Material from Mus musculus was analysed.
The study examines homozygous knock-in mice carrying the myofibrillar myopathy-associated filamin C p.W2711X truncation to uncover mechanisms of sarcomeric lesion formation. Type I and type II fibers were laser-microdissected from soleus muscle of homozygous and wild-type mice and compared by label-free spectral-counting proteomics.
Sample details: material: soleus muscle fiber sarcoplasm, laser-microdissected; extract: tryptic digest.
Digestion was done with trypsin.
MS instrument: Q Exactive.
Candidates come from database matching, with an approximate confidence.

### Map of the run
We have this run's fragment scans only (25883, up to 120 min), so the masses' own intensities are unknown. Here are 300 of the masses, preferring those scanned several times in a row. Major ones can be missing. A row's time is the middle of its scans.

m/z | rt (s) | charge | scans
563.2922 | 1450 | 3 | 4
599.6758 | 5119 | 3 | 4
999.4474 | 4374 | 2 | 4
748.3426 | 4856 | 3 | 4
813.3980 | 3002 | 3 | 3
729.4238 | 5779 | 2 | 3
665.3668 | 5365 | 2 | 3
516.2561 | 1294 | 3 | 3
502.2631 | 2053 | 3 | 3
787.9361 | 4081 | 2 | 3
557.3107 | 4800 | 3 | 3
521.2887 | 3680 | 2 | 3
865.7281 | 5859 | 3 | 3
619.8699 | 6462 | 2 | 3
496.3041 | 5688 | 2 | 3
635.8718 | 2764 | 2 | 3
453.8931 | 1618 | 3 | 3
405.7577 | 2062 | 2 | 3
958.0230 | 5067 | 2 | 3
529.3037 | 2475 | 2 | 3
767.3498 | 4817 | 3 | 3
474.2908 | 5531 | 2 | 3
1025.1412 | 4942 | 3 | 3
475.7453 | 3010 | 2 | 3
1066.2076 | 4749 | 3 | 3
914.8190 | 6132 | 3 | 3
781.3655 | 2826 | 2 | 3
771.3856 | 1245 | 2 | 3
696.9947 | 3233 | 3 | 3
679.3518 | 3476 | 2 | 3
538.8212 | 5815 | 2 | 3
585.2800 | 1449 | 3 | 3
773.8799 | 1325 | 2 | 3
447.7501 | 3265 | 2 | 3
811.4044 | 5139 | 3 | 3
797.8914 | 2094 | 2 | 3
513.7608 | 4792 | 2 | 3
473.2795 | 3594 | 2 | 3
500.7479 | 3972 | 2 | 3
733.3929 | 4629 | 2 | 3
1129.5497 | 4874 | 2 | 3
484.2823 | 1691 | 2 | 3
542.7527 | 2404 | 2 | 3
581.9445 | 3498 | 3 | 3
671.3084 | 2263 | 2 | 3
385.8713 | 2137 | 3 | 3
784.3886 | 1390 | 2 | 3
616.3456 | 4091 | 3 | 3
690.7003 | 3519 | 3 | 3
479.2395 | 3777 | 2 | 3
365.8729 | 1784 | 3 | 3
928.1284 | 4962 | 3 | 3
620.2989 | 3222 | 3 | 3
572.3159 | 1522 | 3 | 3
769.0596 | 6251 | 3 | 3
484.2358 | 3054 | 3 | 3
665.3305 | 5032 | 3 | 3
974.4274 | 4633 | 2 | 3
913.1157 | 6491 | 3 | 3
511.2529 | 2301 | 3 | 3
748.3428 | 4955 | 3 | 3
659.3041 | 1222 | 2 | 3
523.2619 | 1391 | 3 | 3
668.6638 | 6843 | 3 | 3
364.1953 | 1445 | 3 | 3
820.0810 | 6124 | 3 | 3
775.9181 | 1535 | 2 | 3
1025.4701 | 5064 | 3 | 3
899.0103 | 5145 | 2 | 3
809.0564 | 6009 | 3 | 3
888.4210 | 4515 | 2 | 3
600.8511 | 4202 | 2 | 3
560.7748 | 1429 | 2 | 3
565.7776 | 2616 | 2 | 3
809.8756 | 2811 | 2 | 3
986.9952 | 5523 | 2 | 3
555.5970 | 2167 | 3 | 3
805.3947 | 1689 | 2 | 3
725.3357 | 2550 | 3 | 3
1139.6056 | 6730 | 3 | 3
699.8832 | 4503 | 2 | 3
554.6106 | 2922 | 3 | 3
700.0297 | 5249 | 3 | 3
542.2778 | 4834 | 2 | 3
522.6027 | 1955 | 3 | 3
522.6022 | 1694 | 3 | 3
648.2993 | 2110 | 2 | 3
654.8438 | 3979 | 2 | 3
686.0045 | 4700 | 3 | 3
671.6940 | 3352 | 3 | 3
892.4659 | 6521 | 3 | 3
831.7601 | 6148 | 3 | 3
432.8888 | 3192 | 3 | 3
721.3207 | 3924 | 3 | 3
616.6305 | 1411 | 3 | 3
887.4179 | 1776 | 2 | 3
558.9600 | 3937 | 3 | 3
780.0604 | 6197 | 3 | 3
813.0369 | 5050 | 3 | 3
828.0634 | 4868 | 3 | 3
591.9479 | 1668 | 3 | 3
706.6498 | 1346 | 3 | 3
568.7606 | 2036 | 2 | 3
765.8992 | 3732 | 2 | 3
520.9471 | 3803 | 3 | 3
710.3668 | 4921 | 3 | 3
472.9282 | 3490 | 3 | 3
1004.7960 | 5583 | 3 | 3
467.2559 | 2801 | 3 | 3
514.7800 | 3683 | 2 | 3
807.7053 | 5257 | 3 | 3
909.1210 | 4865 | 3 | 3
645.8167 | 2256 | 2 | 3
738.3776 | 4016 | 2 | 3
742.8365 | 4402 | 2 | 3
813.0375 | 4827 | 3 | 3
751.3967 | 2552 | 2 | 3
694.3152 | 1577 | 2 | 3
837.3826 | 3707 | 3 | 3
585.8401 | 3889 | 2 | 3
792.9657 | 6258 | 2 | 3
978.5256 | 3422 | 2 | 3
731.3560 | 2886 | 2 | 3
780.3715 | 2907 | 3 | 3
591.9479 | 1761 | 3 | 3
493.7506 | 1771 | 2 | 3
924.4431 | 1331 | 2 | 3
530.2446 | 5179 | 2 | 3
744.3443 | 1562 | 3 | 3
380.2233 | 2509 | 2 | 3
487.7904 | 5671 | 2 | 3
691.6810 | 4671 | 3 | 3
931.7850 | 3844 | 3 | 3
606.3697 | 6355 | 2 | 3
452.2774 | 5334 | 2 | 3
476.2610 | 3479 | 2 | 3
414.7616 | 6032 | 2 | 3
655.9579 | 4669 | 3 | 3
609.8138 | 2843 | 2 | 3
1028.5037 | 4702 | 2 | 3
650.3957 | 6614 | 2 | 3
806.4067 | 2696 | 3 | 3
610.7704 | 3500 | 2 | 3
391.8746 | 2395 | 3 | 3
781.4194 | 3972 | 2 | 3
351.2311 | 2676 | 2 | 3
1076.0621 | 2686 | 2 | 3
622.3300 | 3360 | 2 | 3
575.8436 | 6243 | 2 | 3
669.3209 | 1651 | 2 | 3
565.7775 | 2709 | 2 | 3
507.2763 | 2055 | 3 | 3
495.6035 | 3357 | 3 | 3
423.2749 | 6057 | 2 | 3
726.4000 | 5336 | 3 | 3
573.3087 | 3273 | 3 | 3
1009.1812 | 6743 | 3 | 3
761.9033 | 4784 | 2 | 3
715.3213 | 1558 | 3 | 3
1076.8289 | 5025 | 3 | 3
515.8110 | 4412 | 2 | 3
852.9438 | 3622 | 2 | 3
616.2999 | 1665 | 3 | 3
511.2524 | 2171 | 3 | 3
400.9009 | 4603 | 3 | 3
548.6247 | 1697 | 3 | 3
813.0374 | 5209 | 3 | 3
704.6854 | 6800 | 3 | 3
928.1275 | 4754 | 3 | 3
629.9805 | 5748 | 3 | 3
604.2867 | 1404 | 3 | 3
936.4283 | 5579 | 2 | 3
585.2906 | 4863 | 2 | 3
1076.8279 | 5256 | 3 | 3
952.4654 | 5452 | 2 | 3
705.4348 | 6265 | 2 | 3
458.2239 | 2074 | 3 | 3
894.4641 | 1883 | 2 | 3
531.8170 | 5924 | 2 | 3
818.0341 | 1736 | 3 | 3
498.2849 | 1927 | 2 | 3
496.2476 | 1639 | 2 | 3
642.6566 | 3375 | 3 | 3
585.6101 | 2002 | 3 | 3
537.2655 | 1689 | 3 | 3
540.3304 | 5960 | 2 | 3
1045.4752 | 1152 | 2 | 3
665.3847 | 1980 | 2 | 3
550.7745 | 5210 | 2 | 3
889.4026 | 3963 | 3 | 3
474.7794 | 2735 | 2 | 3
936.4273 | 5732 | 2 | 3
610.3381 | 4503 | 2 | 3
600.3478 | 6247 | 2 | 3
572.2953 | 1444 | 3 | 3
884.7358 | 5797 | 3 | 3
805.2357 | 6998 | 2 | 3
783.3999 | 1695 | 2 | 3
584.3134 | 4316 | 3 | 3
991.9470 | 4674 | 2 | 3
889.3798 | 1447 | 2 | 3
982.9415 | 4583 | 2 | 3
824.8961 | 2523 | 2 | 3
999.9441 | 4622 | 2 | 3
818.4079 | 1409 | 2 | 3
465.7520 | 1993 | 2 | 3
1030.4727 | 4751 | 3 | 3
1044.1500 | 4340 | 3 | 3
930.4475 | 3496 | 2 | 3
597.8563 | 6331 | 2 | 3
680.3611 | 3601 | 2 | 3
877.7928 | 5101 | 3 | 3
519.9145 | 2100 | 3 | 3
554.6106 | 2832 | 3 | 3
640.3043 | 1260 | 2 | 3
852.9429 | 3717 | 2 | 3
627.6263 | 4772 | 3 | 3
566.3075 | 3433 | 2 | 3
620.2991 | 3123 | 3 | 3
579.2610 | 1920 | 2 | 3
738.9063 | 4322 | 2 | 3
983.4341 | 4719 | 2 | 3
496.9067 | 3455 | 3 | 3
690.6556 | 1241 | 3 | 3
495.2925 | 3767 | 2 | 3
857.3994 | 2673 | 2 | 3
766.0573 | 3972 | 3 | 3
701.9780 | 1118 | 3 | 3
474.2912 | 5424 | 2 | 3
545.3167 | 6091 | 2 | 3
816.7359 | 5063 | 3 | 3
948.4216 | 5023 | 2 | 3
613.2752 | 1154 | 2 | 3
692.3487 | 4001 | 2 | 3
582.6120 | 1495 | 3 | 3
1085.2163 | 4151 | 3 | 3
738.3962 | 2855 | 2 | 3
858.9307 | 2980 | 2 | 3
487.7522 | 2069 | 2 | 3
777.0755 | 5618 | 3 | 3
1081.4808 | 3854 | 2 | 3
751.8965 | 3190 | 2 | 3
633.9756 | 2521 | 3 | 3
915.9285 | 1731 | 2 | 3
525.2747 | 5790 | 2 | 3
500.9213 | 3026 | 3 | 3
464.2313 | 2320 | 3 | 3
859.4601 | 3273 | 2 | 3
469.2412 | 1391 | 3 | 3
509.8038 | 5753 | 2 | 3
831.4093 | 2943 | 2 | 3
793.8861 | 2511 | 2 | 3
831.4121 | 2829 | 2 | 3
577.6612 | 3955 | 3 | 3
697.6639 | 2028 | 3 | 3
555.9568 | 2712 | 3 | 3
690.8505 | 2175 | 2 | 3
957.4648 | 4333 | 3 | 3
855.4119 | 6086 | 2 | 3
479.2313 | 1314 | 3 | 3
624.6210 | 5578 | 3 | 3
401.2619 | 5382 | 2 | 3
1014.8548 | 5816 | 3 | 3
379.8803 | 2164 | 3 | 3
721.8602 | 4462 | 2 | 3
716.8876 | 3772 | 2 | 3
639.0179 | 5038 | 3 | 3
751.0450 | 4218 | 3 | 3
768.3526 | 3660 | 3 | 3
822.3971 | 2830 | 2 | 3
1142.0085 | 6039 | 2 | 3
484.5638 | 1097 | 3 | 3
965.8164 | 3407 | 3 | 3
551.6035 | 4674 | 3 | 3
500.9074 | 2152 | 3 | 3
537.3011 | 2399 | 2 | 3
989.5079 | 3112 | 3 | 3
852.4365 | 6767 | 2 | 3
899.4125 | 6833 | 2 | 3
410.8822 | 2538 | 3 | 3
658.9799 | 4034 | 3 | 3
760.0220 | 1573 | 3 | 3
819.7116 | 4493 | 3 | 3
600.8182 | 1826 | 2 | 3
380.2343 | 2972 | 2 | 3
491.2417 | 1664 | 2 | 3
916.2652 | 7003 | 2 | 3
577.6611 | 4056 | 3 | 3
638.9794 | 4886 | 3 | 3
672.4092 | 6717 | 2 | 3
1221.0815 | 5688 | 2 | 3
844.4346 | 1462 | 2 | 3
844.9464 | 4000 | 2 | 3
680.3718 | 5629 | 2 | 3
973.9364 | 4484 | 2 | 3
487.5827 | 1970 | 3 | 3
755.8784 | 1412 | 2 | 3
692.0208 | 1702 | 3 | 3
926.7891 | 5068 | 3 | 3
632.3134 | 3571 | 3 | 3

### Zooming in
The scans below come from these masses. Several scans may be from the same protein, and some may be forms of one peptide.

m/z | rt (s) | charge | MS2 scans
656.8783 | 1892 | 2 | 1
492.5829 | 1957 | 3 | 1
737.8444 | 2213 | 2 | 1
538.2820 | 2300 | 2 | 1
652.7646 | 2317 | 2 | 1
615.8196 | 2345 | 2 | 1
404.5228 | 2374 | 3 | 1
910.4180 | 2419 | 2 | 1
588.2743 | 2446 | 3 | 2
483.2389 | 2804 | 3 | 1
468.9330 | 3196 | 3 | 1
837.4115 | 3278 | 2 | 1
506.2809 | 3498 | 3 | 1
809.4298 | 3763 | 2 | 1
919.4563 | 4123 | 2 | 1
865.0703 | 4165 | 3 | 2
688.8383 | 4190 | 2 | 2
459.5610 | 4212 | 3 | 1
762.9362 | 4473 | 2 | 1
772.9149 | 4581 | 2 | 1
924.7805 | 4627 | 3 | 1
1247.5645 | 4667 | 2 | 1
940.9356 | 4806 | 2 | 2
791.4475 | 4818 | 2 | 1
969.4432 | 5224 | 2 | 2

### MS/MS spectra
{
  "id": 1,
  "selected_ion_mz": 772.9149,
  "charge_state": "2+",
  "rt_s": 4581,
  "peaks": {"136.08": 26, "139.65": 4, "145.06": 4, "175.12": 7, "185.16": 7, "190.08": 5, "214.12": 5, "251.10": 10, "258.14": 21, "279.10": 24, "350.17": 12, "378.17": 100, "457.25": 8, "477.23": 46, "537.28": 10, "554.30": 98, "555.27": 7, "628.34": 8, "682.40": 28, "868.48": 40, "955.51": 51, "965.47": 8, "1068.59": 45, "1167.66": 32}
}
Candidate sequences: {"(fo)-SYVVLSWKPPGQR": "85%"}
Protein: Myomesin-1 (Myom1, Q62234)
Identified fragments:
- 136.08: imm. Y
- 175.12: y1
- 251.10: a2
- 279.10: b2
- 350.17: a3
- 378.17: b3
- 457.25: y4
- 477.23: b4
- 537.28: y5-NH3
- 554.30: y5
- 682.40: y6
- 868.48: y7
- 955.51: y8
- 1068.59: y9
- 1167.66: y10

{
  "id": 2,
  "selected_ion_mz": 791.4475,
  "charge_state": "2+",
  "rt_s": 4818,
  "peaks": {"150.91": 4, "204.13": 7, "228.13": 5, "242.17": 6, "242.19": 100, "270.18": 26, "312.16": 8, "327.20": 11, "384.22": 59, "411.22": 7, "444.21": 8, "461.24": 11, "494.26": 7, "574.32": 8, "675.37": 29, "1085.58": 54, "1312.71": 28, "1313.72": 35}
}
Candidate sequences: {"(cam)-VLGGLPDVVTIQEGK": "70%"}
Protein: Myomesin-1 (Myom1, Q62234), if the peptide is right
Identified fragments:
- 204.13: y2
- 228.13: internal LGG
- 242.19: a2
- 270.18: b2
- 312.16: internal PDV
- 327.20: b3
- 384.22: b4
- 411.22: internal PDVV
- 444.21: y4-NH3
- 461.24: y4
- 574.32: y5
- 675.37: y6
- 1085.58: y10
- 1312.71: y13
- 1313.72: y13 iso1

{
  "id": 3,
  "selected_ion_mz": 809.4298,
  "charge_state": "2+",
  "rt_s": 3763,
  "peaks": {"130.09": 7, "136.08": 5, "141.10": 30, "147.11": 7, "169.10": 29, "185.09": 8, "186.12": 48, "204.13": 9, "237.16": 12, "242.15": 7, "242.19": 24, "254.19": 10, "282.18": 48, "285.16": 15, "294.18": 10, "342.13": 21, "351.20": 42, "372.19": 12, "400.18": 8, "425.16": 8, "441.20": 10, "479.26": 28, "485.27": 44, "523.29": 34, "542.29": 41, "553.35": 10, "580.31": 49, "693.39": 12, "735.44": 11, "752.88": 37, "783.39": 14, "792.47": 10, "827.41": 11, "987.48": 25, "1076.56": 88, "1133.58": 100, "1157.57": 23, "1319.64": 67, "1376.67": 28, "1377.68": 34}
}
Candidate sequences: no peptide assigned

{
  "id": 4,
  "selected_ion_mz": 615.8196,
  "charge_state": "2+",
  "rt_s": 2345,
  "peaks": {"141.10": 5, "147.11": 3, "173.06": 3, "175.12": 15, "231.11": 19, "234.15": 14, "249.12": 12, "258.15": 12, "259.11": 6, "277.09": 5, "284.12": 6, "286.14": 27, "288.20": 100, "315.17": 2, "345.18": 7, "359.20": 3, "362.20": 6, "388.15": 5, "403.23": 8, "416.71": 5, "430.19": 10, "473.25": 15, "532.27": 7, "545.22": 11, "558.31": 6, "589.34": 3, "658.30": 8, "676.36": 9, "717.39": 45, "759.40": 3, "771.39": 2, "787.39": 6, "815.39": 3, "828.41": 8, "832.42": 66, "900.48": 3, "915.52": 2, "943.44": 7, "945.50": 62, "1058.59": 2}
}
Candidate sequences: {"DGIIDK(cam)EDLR": "70%"}
Protein: Myosin regulatory light chain 11 (Myl11, P97457), if the peptide is right
Identified fragments:
- 173.06: b2
- 175.12: y1
- 258.15: a3
- 286.14: b3
- 288.20: y2
- 315.17: internal K(cam)E
- 359.20: y5++
- 403.23: y3
- 416.71: y6++
- 430.19: internal DK(cam)E
- 473.25: y7++
- 532.27: y4
- 545.22: internal DK(cam)ED
- 558.31: y9++
- 717.39: y5
- 815.39: y6-NH3
- 828.41: b7
- 832.42: y6
- 943.44: b8
- 945.50: y7
- 1058.59: y8

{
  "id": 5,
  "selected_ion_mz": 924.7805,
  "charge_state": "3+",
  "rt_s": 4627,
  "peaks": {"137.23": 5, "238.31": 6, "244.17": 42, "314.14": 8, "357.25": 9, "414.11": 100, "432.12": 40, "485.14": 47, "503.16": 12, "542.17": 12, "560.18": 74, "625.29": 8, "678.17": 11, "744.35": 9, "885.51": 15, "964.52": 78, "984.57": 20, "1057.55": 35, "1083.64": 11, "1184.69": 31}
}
Candidate sequences: {"C(cam)SN(-nh3)SAGVGEPSETTEVTVVGDKLDIPK": "40%"}
Protein: Myomesin-1 (Myom1, Q62234), if the peptide is right
Identified fragments:
- 244.17: y2
- 314.14: internal EPS
- 357.25: y3
- 414.11: b4-H2O
- 432.12: b4
- 485.14: b5-H2O
- 503.16: b5
- 542.17: b6-H2O
- 560.18: b6
- 885.51: y8
- 964.52: y18++
- 984.57: y9
- 1057.55: y20++
- 1083.64: y10
- 1184.69: y11

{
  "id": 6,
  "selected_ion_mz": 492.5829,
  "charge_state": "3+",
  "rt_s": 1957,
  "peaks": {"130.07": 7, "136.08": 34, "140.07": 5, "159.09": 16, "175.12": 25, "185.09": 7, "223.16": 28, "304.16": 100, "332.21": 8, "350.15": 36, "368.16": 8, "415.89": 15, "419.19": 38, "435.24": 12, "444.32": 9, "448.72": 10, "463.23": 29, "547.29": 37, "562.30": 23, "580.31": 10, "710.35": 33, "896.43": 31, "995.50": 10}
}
Candidate sequences: {"ETHIVWYKDER": "99%"}
Protein: Myomesin-1 (Myom1, Q62234)
Identified fragments:
- 136.08: imm. Y
- 159.09: imm. W
- 175.12: y1
- 304.16: y2
- 350.15: b3-H2O
- 368.16: b3
- 415.89: y9+++
- 419.19: y3
- 448.72: y6++
- 463.23: b4-H2O
- 547.29: y4
- 562.30: b5-H2O
- 580.31: b5
- 710.35: y5
- 896.43: y6
- 995.50: y7

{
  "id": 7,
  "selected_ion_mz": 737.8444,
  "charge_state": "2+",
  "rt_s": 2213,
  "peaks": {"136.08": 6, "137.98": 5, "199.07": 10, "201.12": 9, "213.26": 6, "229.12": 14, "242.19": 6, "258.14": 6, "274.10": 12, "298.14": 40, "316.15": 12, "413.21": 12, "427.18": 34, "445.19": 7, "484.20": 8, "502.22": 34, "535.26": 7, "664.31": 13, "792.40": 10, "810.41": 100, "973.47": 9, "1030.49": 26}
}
Candidate sequences: {"(fo)-SLSEGYPTAQHEK": "85%"}
Protein: Very long-chain specific acyl-CoA dehydrogenase, mitochondrial (Acadvl, P50544)
Identified fragments:
- 136.08: imm. Y
- 201.12: a2
- 229.12: b2
- 258.14: y2-H2O
- 274.10: internal SEG
- 298.14: b3-H2O
- 316.15: b3
- 413.21: y3
- 427.18: b4-H2O
- 445.19: b4
- 484.20: b5-H2O
- 502.22: b5
- 535.26: internal PTAQH
- 664.31: internal PTAQHE
- 792.40: y7-H2O
- 810.41: y7
- 973.47: y8
- 1030.49: y9

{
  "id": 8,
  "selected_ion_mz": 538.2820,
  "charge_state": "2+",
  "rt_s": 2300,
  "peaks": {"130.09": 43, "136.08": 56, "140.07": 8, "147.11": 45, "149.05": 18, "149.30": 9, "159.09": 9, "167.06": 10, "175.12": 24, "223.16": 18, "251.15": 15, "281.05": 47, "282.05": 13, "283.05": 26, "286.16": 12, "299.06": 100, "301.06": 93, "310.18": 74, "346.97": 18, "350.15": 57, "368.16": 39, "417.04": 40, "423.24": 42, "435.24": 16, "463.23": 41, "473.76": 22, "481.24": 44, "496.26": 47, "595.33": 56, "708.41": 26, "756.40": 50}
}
Compared with scan 6, the neutral mass is about 400.18 Da lighter. Recurring here: that scan's b3. Moved by the same mass: scan 6's y4 to 147.11 (y1 here), y5 to 310.18 (y2 here), y6 to 496.26 (y3 here), y7 to 595.33 (y4 here).
Candidate sequences: {"ETHIVWYK": "99%"}
Protein: Myomesin-1 (Myom1, Q62234)
Identified fragments:
- 130.09: y1-NH3
- 136.08: imm. Y
- 147.11: y1
- 159.09: imm. W
- 223.16: internal HI-CO
- 251.15: internal HI
- 286.16: internal VW
- 310.18: y2
- 350.15: b3-H2O
- 368.16: b3
- 423.24: y6++
- 463.23: b4-H2O
- 473.76: y7++
- 481.24: b4
- 496.26: y3
- 595.33: y4
- 708.41: y5

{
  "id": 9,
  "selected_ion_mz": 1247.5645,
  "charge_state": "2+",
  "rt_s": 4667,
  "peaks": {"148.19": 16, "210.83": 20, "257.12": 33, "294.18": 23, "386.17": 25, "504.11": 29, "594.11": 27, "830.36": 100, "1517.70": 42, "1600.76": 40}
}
Candidate sequences: {"(cam)-AGAEGSSNVFSM(ox)FDQTQIQEFK": "40%"}
Protein: Myosin regulatory light chain 11 (Myl11, P97457), if the peptide is right
Identified fragments:
- 257.12: b3
- 294.18: y2
- 386.17: b4
- 830.36: b9
- 1517.70: y12
- 1600.76: y13-CH4SO

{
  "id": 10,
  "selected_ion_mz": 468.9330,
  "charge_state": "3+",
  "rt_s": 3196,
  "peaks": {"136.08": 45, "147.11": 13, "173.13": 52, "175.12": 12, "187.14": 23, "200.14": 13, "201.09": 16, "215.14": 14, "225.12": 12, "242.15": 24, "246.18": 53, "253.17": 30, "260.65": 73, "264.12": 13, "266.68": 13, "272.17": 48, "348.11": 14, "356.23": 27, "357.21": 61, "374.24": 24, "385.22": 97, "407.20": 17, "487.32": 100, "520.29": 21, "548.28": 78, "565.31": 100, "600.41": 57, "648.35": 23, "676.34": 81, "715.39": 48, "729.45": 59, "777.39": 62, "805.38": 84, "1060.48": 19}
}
Candidate sequences: {"LRDYQELLQVK": "99%"}
Protein: Synemin (Synm, Q70IV5)
Identified fragments:
- 136.08: imm. Y
- 147.11: y1
- 242.15: internal LQ
- 246.18: y2
- 253.17: b2-NH3
- 356.23: y3-H2O
- 357.21: y3-NH3
- 374.24: y3
- 385.22: b3
- 487.32: y4
- 520.29: a4
- 548.28: b4
- 600.41: y5
- 648.35: a5
- 676.34: b5
- 729.45: y6
- 777.39: a6
- 805.38: b6

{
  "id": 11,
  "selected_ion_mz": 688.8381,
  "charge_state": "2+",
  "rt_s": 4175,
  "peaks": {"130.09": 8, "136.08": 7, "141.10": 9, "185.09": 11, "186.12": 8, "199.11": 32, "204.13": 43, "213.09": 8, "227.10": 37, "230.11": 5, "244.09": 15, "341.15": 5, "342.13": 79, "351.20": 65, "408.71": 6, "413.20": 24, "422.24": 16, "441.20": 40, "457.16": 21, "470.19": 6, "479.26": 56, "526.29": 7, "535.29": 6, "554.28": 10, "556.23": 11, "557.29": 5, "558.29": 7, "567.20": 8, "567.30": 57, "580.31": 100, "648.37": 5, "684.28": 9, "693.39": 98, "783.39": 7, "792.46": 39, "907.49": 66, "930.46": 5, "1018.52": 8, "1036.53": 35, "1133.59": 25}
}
Candidate sequences: unknown

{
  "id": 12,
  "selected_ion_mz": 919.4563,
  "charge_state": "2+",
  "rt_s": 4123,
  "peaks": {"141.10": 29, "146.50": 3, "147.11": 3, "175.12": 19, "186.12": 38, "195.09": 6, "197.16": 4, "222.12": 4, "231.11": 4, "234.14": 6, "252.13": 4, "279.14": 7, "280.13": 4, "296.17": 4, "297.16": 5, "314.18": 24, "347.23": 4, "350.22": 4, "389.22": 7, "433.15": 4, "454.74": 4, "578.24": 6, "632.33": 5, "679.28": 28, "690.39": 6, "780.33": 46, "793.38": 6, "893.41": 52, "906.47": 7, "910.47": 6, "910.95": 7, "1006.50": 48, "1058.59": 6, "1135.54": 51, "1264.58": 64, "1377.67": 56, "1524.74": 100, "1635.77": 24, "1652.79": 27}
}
Candidate sequences: {"(cam)-KQFLEELLTTQC(cam)DR": "90%"}
Protein: Myosin regulatory light chain 11 (Myl11, P97457)
Identified fragments:
- 175.12: y1
- 186.12: b1
- 296.17: b2-H2O
- 297.16: b2-NH3
- 314.18: b2
- 389.22: internal QFL
- 433.15: y3-NH3
- 578.24: y4
- 679.28: y5
- 780.33: y6
- 893.41: y7
- 910.95: p-NH3++
- 1006.50: y8
- 1058.59: b8
- 1135.54: y9
- 1264.58: y10
- 1377.67: y11
- 1524.74: y12
- 1635.77: y13-NH3
- 1652.79: y13

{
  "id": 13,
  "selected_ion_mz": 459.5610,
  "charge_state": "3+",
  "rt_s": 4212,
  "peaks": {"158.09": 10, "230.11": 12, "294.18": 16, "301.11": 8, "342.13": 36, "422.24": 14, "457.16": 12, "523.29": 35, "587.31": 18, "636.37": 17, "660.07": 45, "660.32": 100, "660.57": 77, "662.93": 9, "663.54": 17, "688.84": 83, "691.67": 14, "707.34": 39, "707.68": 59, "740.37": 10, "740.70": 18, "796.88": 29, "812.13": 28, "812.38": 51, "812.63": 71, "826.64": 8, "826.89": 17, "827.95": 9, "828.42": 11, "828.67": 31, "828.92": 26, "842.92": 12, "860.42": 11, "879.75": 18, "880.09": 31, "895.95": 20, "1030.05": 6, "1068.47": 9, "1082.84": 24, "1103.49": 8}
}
Candidate sequences: {"(cam)-GADPEDVITGAFK": "70%"}
Protein: Myosin regulatory light chain 11 (Myl11, P97457), if the peptide is right
Identified fragments:
- 158.09: a2
- 294.18: y2
- 301.11: b3
- 422.24: y4
- 523.29: y5
- 636.37: y6
- 688.84: p++

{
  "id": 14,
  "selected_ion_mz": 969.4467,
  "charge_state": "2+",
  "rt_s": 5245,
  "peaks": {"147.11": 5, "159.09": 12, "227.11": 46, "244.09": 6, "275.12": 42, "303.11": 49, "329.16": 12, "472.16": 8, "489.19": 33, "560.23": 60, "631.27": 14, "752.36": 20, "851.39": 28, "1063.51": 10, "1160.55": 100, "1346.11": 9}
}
Candidate sequences: {"(cam)-NMWAAFPPDVGGNVDYK": "70%"}
Protein: Myosin regulatory light chain 11 (Myl11, P97457), if the peptide is right
Identified fragments:
- 147.11: y1
- 159.09: imm. W
- 275.12: a2
- 303.11: b2
- 329.16: internal WAA
- 472.16: b3-NH3
- 489.19: b3
- 560.23: b4
- 631.27: b5
- 752.36: y7
- 1063.51: y10
- 1160.55: y11

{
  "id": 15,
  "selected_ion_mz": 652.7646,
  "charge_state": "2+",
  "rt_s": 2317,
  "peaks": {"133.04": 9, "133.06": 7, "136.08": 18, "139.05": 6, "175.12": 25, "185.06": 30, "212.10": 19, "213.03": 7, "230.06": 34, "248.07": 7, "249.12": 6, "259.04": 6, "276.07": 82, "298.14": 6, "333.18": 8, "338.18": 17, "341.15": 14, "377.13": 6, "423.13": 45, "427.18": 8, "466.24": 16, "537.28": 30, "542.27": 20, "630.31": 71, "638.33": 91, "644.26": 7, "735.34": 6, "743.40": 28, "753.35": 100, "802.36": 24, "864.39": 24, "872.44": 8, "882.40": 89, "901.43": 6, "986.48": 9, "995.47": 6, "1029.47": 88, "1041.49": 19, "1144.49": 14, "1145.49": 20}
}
Candidate sequences: {"C(cam)DFEDTAQYR": "99%"}
Protein: Myomesin-1 (Myom1, Q62234)
Identified fragments:
- 133.04: a1
- 136.08: imm. Y
- 175.12: y1
- 248.07: a2
- 276.07: b2
- 338.18: y2
- 423.13: b3
- 466.24: y3
- 537.28: y4
- 638.33: y5
- 735.34: y6-H2O
- 753.35: y6
- 864.39: y7-H2O
- 882.40: y7
- 1029.47: y8
- 1144.49: y9
- 1145.49: y9 iso1
Probably co-isolated: YGPNELPAEEGK, charge 2, m/z 652.31; its peaks: y3 333.18, y6 630.31, y7 743.40, y8 872.44, y9 986.48

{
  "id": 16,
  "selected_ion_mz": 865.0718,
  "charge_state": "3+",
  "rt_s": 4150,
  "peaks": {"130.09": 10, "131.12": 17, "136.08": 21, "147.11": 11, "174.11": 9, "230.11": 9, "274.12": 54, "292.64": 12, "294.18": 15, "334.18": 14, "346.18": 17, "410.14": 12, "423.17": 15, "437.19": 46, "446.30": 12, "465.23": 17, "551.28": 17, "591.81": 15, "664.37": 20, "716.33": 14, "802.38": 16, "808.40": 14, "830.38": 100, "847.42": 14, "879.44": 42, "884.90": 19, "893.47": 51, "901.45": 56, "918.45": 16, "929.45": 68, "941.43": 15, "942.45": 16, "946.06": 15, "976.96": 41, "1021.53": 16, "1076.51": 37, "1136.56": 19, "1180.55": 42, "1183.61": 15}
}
Candidate sequences: {"RAGAEGSSNVFSM(ox)FDQTQIQEFK": "99%"}
Protein: Myosin regulatory light chain 11 (Myl11, P97457)
Identified fragments:
- 130.09: y1-NH3
- 147.11: y1
- 230.11: internal QT
- 294.18: y2
- 334.18: internal VFS
- 410.14: internal M(ox)FD
- 465.23: b10++
- 551.28: y4
- 664.37: y5
- 716.33: b8
- 802.38: a9
- 830.38: b9
- 893.47: y7
- 901.45: a10
- 929.45: b10
- 1021.53: y8
- 1076.51: b11
- 1136.56: y9

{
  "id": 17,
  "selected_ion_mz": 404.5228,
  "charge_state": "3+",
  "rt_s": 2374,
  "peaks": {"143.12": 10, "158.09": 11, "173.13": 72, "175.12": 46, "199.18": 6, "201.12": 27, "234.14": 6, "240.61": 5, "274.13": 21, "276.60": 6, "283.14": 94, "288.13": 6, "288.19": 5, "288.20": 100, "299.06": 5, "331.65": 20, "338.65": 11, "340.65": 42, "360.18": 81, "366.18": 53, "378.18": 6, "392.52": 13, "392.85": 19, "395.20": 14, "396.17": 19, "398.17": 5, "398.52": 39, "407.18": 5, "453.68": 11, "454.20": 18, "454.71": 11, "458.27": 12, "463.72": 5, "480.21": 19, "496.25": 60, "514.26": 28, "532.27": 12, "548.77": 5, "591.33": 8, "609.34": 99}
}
Candidate sequences: {"DGIIDKEDLR and a calcium ion in place of two protons (+37.947 Da), position not fixed by the fragments": "90%"}
Protein: Myosin regulatory light chain 11 (Myl11, P97457)
Identified fragments:
- 158.09: y1-NH3
- 175.12: y1
- 288.20: y2
- 331.65: b6-H2O++
- 340.65: b6++
- 366.18: y9+++
- 396.17: b7-H2O++
- 398.17: y6-H2O++
- 398.52: p-H2O+++
- 407.18: y6++
- 453.68: b8-H2O++
- 454.71: y7-H2O++
- 463.72: y7++
- 514.26: y4-H2O
- 532.27: y4
- 548.77: y9++

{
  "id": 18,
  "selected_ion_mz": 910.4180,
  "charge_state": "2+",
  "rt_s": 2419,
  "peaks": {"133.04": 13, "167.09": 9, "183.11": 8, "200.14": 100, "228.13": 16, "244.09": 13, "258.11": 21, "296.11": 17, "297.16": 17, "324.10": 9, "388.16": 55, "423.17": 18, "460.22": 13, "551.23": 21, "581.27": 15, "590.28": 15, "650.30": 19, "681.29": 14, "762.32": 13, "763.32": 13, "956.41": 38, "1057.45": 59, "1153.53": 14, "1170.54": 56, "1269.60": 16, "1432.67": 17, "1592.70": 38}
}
Candidate sequences: {"NIC(cam)YVITH(cam)GDAKDQE": "75%"}
Protein: Myosin regulatory light chain 11 (Myl11, P97457), if the peptide is right
Identified fragments:
- 133.04: imm. C(cam)
- 200.14: a2
- 228.13: b2
- 244.09: internal DQ
- 258.11: y2-H2O
- 296.11: internal C(cam)Y-CO
- 324.10: internal C(cam)Y
- 388.16: b3
- 423.17: internal C(cam)YV
- 551.23: b4
- 590.28: y5
- 650.30: b5
- 762.32: y7
- 956.41: y8
- 1057.45: y9
- 1153.53: y10-NH3
- 1170.54: y10
- 1269.60: y11
- 1432.67: y12
- 1592.70: y13

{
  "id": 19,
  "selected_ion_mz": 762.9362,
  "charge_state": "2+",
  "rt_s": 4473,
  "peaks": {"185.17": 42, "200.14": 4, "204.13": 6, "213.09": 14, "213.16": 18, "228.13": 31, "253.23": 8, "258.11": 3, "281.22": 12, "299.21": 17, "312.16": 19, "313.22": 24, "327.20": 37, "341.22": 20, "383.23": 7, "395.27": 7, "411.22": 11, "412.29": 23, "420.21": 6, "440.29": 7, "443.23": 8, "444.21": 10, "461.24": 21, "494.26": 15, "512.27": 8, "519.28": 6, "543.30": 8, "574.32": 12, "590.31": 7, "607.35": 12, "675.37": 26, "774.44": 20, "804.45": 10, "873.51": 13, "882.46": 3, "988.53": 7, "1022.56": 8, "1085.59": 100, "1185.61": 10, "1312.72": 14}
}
Candidate sequences: {"VLGGLPDVVTIQEGK": "99%"}
Protein: Myomesin-1 (Myom1, Q62234)
Identified fragments:
- 185.17: a2
- 204.13: y2
- 213.09: internal PD
- 213.16: b2
- 228.13: internal LGG
- 258.11: internal QE
- 299.21: a4
- 312.16: internal PDV
- 327.20: b4
- 411.22: internal PDVV
- 412.29: a5
- 440.29: b5
- 443.23: y4-H2O
- 444.21: y4-NH3
- 461.24: y4
- 512.27: internal PDVVT
- 543.30: y10++
- 574.32: y5
- 675.37: y6
- 774.44: y7
- 873.51: y8
- 988.53: y9
- 1085.59: y10
- 1312.72: y13
Probably co-isolated: VIQYFATIAVTGDK, charge 2, m/z 763.42; its peaks: b3 341.22, y4 420.21, y5 519.28, y6 590.31, y8 804.45, y10 1022.56

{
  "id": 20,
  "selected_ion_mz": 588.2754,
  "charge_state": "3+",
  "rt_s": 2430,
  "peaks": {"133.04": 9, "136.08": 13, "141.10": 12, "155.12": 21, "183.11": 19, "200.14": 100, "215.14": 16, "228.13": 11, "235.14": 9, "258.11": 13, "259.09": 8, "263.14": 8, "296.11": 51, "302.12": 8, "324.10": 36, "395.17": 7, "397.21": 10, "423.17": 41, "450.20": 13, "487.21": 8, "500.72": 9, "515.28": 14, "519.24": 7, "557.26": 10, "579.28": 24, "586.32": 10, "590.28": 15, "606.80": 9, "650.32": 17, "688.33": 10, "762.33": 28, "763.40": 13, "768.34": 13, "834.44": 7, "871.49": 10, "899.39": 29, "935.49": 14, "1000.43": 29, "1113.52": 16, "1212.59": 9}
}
Candidate sequences: {"NIC(cam)YVITHGDAKDQE": "99%"}
Protein: Myosin regulatory light chain 11 (Myl11, P97457)
Identified fragments:
- 133.04: imm. C(cam)
- 136.08: imm. Y
- 200.14: a2
- 215.14: internal IT
- 228.13: b2
- 235.14: internal YV-CO
- 258.11: y2-H2O
- 259.09: y2-NH3
- 263.14: internal YV
- 296.11: internal C(cam)Y-CO
- 324.10: internal C(cam)Y
- 423.17: internal C(cam)YV
- 450.20: y8++
- 500.72: y9++
- 519.24: y4
- 557.26: y10++
- 590.28: y5
- 606.80: y11++
- 688.33: y12++
- 762.33: y7
- 768.34: y13++
- 899.39: y8
- 1000.43: y9
- 1113.52: y10
- 1212.59: y11

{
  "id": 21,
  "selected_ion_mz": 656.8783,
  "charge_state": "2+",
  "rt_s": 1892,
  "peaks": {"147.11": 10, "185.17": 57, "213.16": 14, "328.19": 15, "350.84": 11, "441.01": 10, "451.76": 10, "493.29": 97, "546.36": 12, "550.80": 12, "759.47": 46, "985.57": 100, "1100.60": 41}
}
Candidate sequences: {"VLDPEGK(fo)GTIKK": "40%"}
Protein: Myosin regulatory light chain 11 (Myl11, P97457), if the peptide is right
Identified fragments:
- 147.11: y1
- 185.17: a2
- 213.16: b2
- 328.19: b3
- 493.29: y9++
- 546.36: y5
- 550.80: y10++
- 759.47: y7
- 985.57: y9
- 1100.60: y10

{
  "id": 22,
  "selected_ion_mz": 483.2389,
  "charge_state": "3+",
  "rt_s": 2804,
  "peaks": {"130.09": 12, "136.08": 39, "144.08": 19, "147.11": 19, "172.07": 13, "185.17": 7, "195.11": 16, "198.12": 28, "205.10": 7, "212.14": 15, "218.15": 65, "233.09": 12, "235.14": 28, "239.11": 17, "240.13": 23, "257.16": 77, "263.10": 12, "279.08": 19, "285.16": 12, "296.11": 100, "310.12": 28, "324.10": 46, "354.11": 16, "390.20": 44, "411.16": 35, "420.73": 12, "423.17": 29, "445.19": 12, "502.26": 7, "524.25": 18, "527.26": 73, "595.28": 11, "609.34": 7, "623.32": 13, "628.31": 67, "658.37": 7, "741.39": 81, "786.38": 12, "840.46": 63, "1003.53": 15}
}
Candidate sequences: {"(cam)-NIC(cam)YVITHGDAK": "90%"}
Protein: Myosin regulatory light chain 11 (Myl11, P97457)
Identified fragments:
- 130.09: y1-NH3
- 136.08: imm. Y
- 144.08: a1
- 147.11: y1
- 172.07: b1
- 218.15: y2
- 239.11: internal TH
- 257.16: a2
- 285.16: b2
- 296.11: internal C(cam)Y-CO
- 310.12: internal HGD
- 324.10: internal C(cam)Y
- 390.20: y4
- 411.16: internal THGD
- 420.73: y8++
- 423.17: internal C(cam)YV
- 445.19: b3
- 502.26: y9++
- 527.26: y5
- 628.31: y6
- 741.39: y7
- 840.46: y8
- 1003.53: y9

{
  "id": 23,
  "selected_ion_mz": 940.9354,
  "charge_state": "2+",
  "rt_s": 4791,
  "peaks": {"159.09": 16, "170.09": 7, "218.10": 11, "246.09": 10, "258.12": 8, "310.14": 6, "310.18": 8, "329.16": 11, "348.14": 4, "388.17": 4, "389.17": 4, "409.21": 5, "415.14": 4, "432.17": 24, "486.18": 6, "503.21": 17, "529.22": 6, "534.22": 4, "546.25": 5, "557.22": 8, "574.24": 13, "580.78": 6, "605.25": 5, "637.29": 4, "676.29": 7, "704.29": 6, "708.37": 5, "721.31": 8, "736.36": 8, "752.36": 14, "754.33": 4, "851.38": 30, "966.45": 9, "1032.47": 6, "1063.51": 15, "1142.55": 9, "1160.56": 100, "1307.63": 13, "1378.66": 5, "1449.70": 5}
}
Candidate sequences: {"NMWAAFPPDVGGNVDYK": "99%"}
Protein: Myosin regulatory light chain 11 (Myl11, P97457)
Identified fragments:
- 159.09: imm. W
- 218.10: a2
- 246.09: b2
- 258.12: internal WA
- 310.14: internal PPD
- 310.18: y2
- 329.16: internal WAA
- 389.17: internal MWA
- 409.21: internal PPDV
- 415.14: b3-NH3
- 432.17: b3
- 486.18: b4-NH3
- 503.21: b4
- 546.25: a5
- 557.22: b5-NH3
- 574.24: b5
- 580.78: y11++
- 704.29: b6-NH3
- 721.31: b6
- 752.36: y7
- 966.45: y9
- 1063.51: y10
- 1142.55: y11-H2O
- 1160.56: y11
- 1307.63: y12
- 1378.66: y13
- 1449.70: y14

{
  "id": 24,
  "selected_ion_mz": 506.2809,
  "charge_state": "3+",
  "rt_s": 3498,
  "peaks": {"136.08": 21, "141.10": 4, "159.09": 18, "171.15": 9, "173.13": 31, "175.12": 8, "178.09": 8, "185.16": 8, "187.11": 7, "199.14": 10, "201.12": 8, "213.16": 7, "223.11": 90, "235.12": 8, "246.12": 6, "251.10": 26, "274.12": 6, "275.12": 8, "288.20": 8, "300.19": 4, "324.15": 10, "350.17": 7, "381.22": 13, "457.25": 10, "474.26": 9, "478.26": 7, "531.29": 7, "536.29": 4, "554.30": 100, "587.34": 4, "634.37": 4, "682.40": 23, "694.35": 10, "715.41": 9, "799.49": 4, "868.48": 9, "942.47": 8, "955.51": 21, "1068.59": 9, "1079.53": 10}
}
Against scan 1, this peptide measures about 27.99 Da lighter. Shared peaks include that scan's y1, y4, y5, y6, y7, y8 and y9. Shifted by that mass: scan 1's b2 to 251.10, b3 to 350.17.
Candidate sequences: {"SYVVLSWKPPGQR": "99%"}
Protein: Myomesin-1 (Myom1, Q62234)
Identified fragments:
- 136.08: imm. Y
- 159.09: imm. W
- 171.15: internal VV-CO
- 173.13: internal LS-CO
- 175.12: y1
- 185.16: internal VL-CO
- 199.14: internal VV
- 201.12: internal LS
- 213.16: internal VL
- 223.11: a2
- 246.12: internal SW-CO
- 251.10: b2
- 274.12: internal SW
- 300.19: internal VLS
- 350.17: b3
- 457.25: y4
- 478.26: y8++
- 554.30: y5
- 682.40: y6
- 868.48: y7
- 955.51: y8
- 1068.59: y9

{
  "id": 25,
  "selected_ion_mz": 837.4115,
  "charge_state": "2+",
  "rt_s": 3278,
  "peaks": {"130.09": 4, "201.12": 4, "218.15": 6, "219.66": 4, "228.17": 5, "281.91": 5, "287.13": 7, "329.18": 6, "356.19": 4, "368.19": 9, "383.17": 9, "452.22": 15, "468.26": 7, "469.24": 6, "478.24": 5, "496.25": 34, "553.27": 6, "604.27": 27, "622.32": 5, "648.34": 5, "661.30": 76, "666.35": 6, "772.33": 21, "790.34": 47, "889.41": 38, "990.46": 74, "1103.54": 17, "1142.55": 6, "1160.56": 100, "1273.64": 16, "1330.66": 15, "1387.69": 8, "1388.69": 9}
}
Candidate sequences: {"GAGTGGLGLTVEGPC(cam)EAK": "99%"}
Protein: Filamin-C (Flnc, Q8VHX6) (or a close relative)
Identified fragments:
- 130.09: y1-NH3
- 201.12: y2-NH3
- 218.15: y2
- 287.13: b4
- 329.18: y3-H2O
- 383.17: b6-H2O
- 496.25: b7-H2O
- 553.27: b8-H2O
- 604.27: y5
- 661.30: y6
- 666.35: b9-H2O
- 772.33: y7-H2O
- 790.34: y7
- 889.41: y8
- 990.46: y9
- 1103.54: y10
- 1142.55: y11-H2O
- 1160.56: y11
- 1273.64: y12
- 1330.66: y13
- 1387.69: y14
- 1388.69: y14 iso1

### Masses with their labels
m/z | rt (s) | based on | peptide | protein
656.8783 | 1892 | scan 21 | VLDPEGK(fo)GTIKK (only a guess) | Myl11, if the peptide is right
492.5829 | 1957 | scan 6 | ETHIVWYKDER | Myom1
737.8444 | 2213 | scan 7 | (fo)-SLSEGYPTAQHEK | Acadvl
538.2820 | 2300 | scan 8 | ETHIVWYK | Myom1
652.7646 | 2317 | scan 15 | C(cam)DFEDTAQYR | Myom1
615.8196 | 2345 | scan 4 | DGIIDK(cam)EDLR (uncertain) | Myl11, if the peptide is right
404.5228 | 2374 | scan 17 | DGIIDKEDLR and a calcium ion in place of two protons (+37.947 Da), position not fixed by the fragments | Myl11
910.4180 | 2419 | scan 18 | NIC(cam)YVITH(cam)GDAKDQE (uncertain) | Myl11, if the peptide is right
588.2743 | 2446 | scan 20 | NIC(cam)YVITHGDAKDQE | Myl11
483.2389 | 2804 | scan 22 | (cam)-NIC(cam)YVITHGDAK | Myl11
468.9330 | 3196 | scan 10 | LRDYQELLQVK | Synm
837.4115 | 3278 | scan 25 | GAGTGGLGLTVEGPC(cam)EAK | Flnc (or a close relative)
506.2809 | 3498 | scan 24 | SYVVLSWKPPGQR | Myom1
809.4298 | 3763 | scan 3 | unassigned | -
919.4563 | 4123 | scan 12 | (cam)-KQFLEELLTTQC(cam)DR | Myl11
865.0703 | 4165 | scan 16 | RAGAEGSSNVFSM(ox)FDQTQIQEFK | Myl11
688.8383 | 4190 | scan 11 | unassigned | -
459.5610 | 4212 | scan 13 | (cam)-GADPEDVITGAFK (uncertain) | Myl11, if the peptide is right
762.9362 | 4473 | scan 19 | VLGGLPDVVTIQEGK | Myom1
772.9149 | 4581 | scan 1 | (fo)-SYVVLSWKPPGQR | Myom1
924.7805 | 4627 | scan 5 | C(cam)SN(-nh3)SAGVGEPSETTEVTVVGDKLDIPK (only a guess) | Myom1, if the peptide is right
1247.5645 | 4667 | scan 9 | (cam)-AGAEGSSNVFSM(ox)FDQTQIQEFK (only a guess) | Myl11, if the peptide is right
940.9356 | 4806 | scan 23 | NMWAAFPPDVGGNVDYK | Myl11
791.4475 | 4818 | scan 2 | (cam)-VLGGLPDVVTIQEGK (uncertain) | Myom1, if the peptide is right
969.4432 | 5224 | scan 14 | (cam)-NMWAAFPPDVGGNVDYK (uncertain) | Myl11, if the peptide is right

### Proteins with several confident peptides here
- Scans 1, 6, 8, 15, 19 and 24: 5 peptides of Myomesin-1 (Myom1, Q62234). These scans cover residues 323-332, 632-644, 1368-1378 and 1556-1570 of its 1667 residues. Scans 2 and 5 may belong here too.
- Scans 12, 16, 17, 20, 22 and 23: 6 peptides of Myosin regulatory light chain 11 (Myl11, P97457). These scans cover residues 9-31, 42-51, 117-130 and 138-169 of its 169 residues. Scans 4, 9, 13, 14, 18 and 21 may belong here too.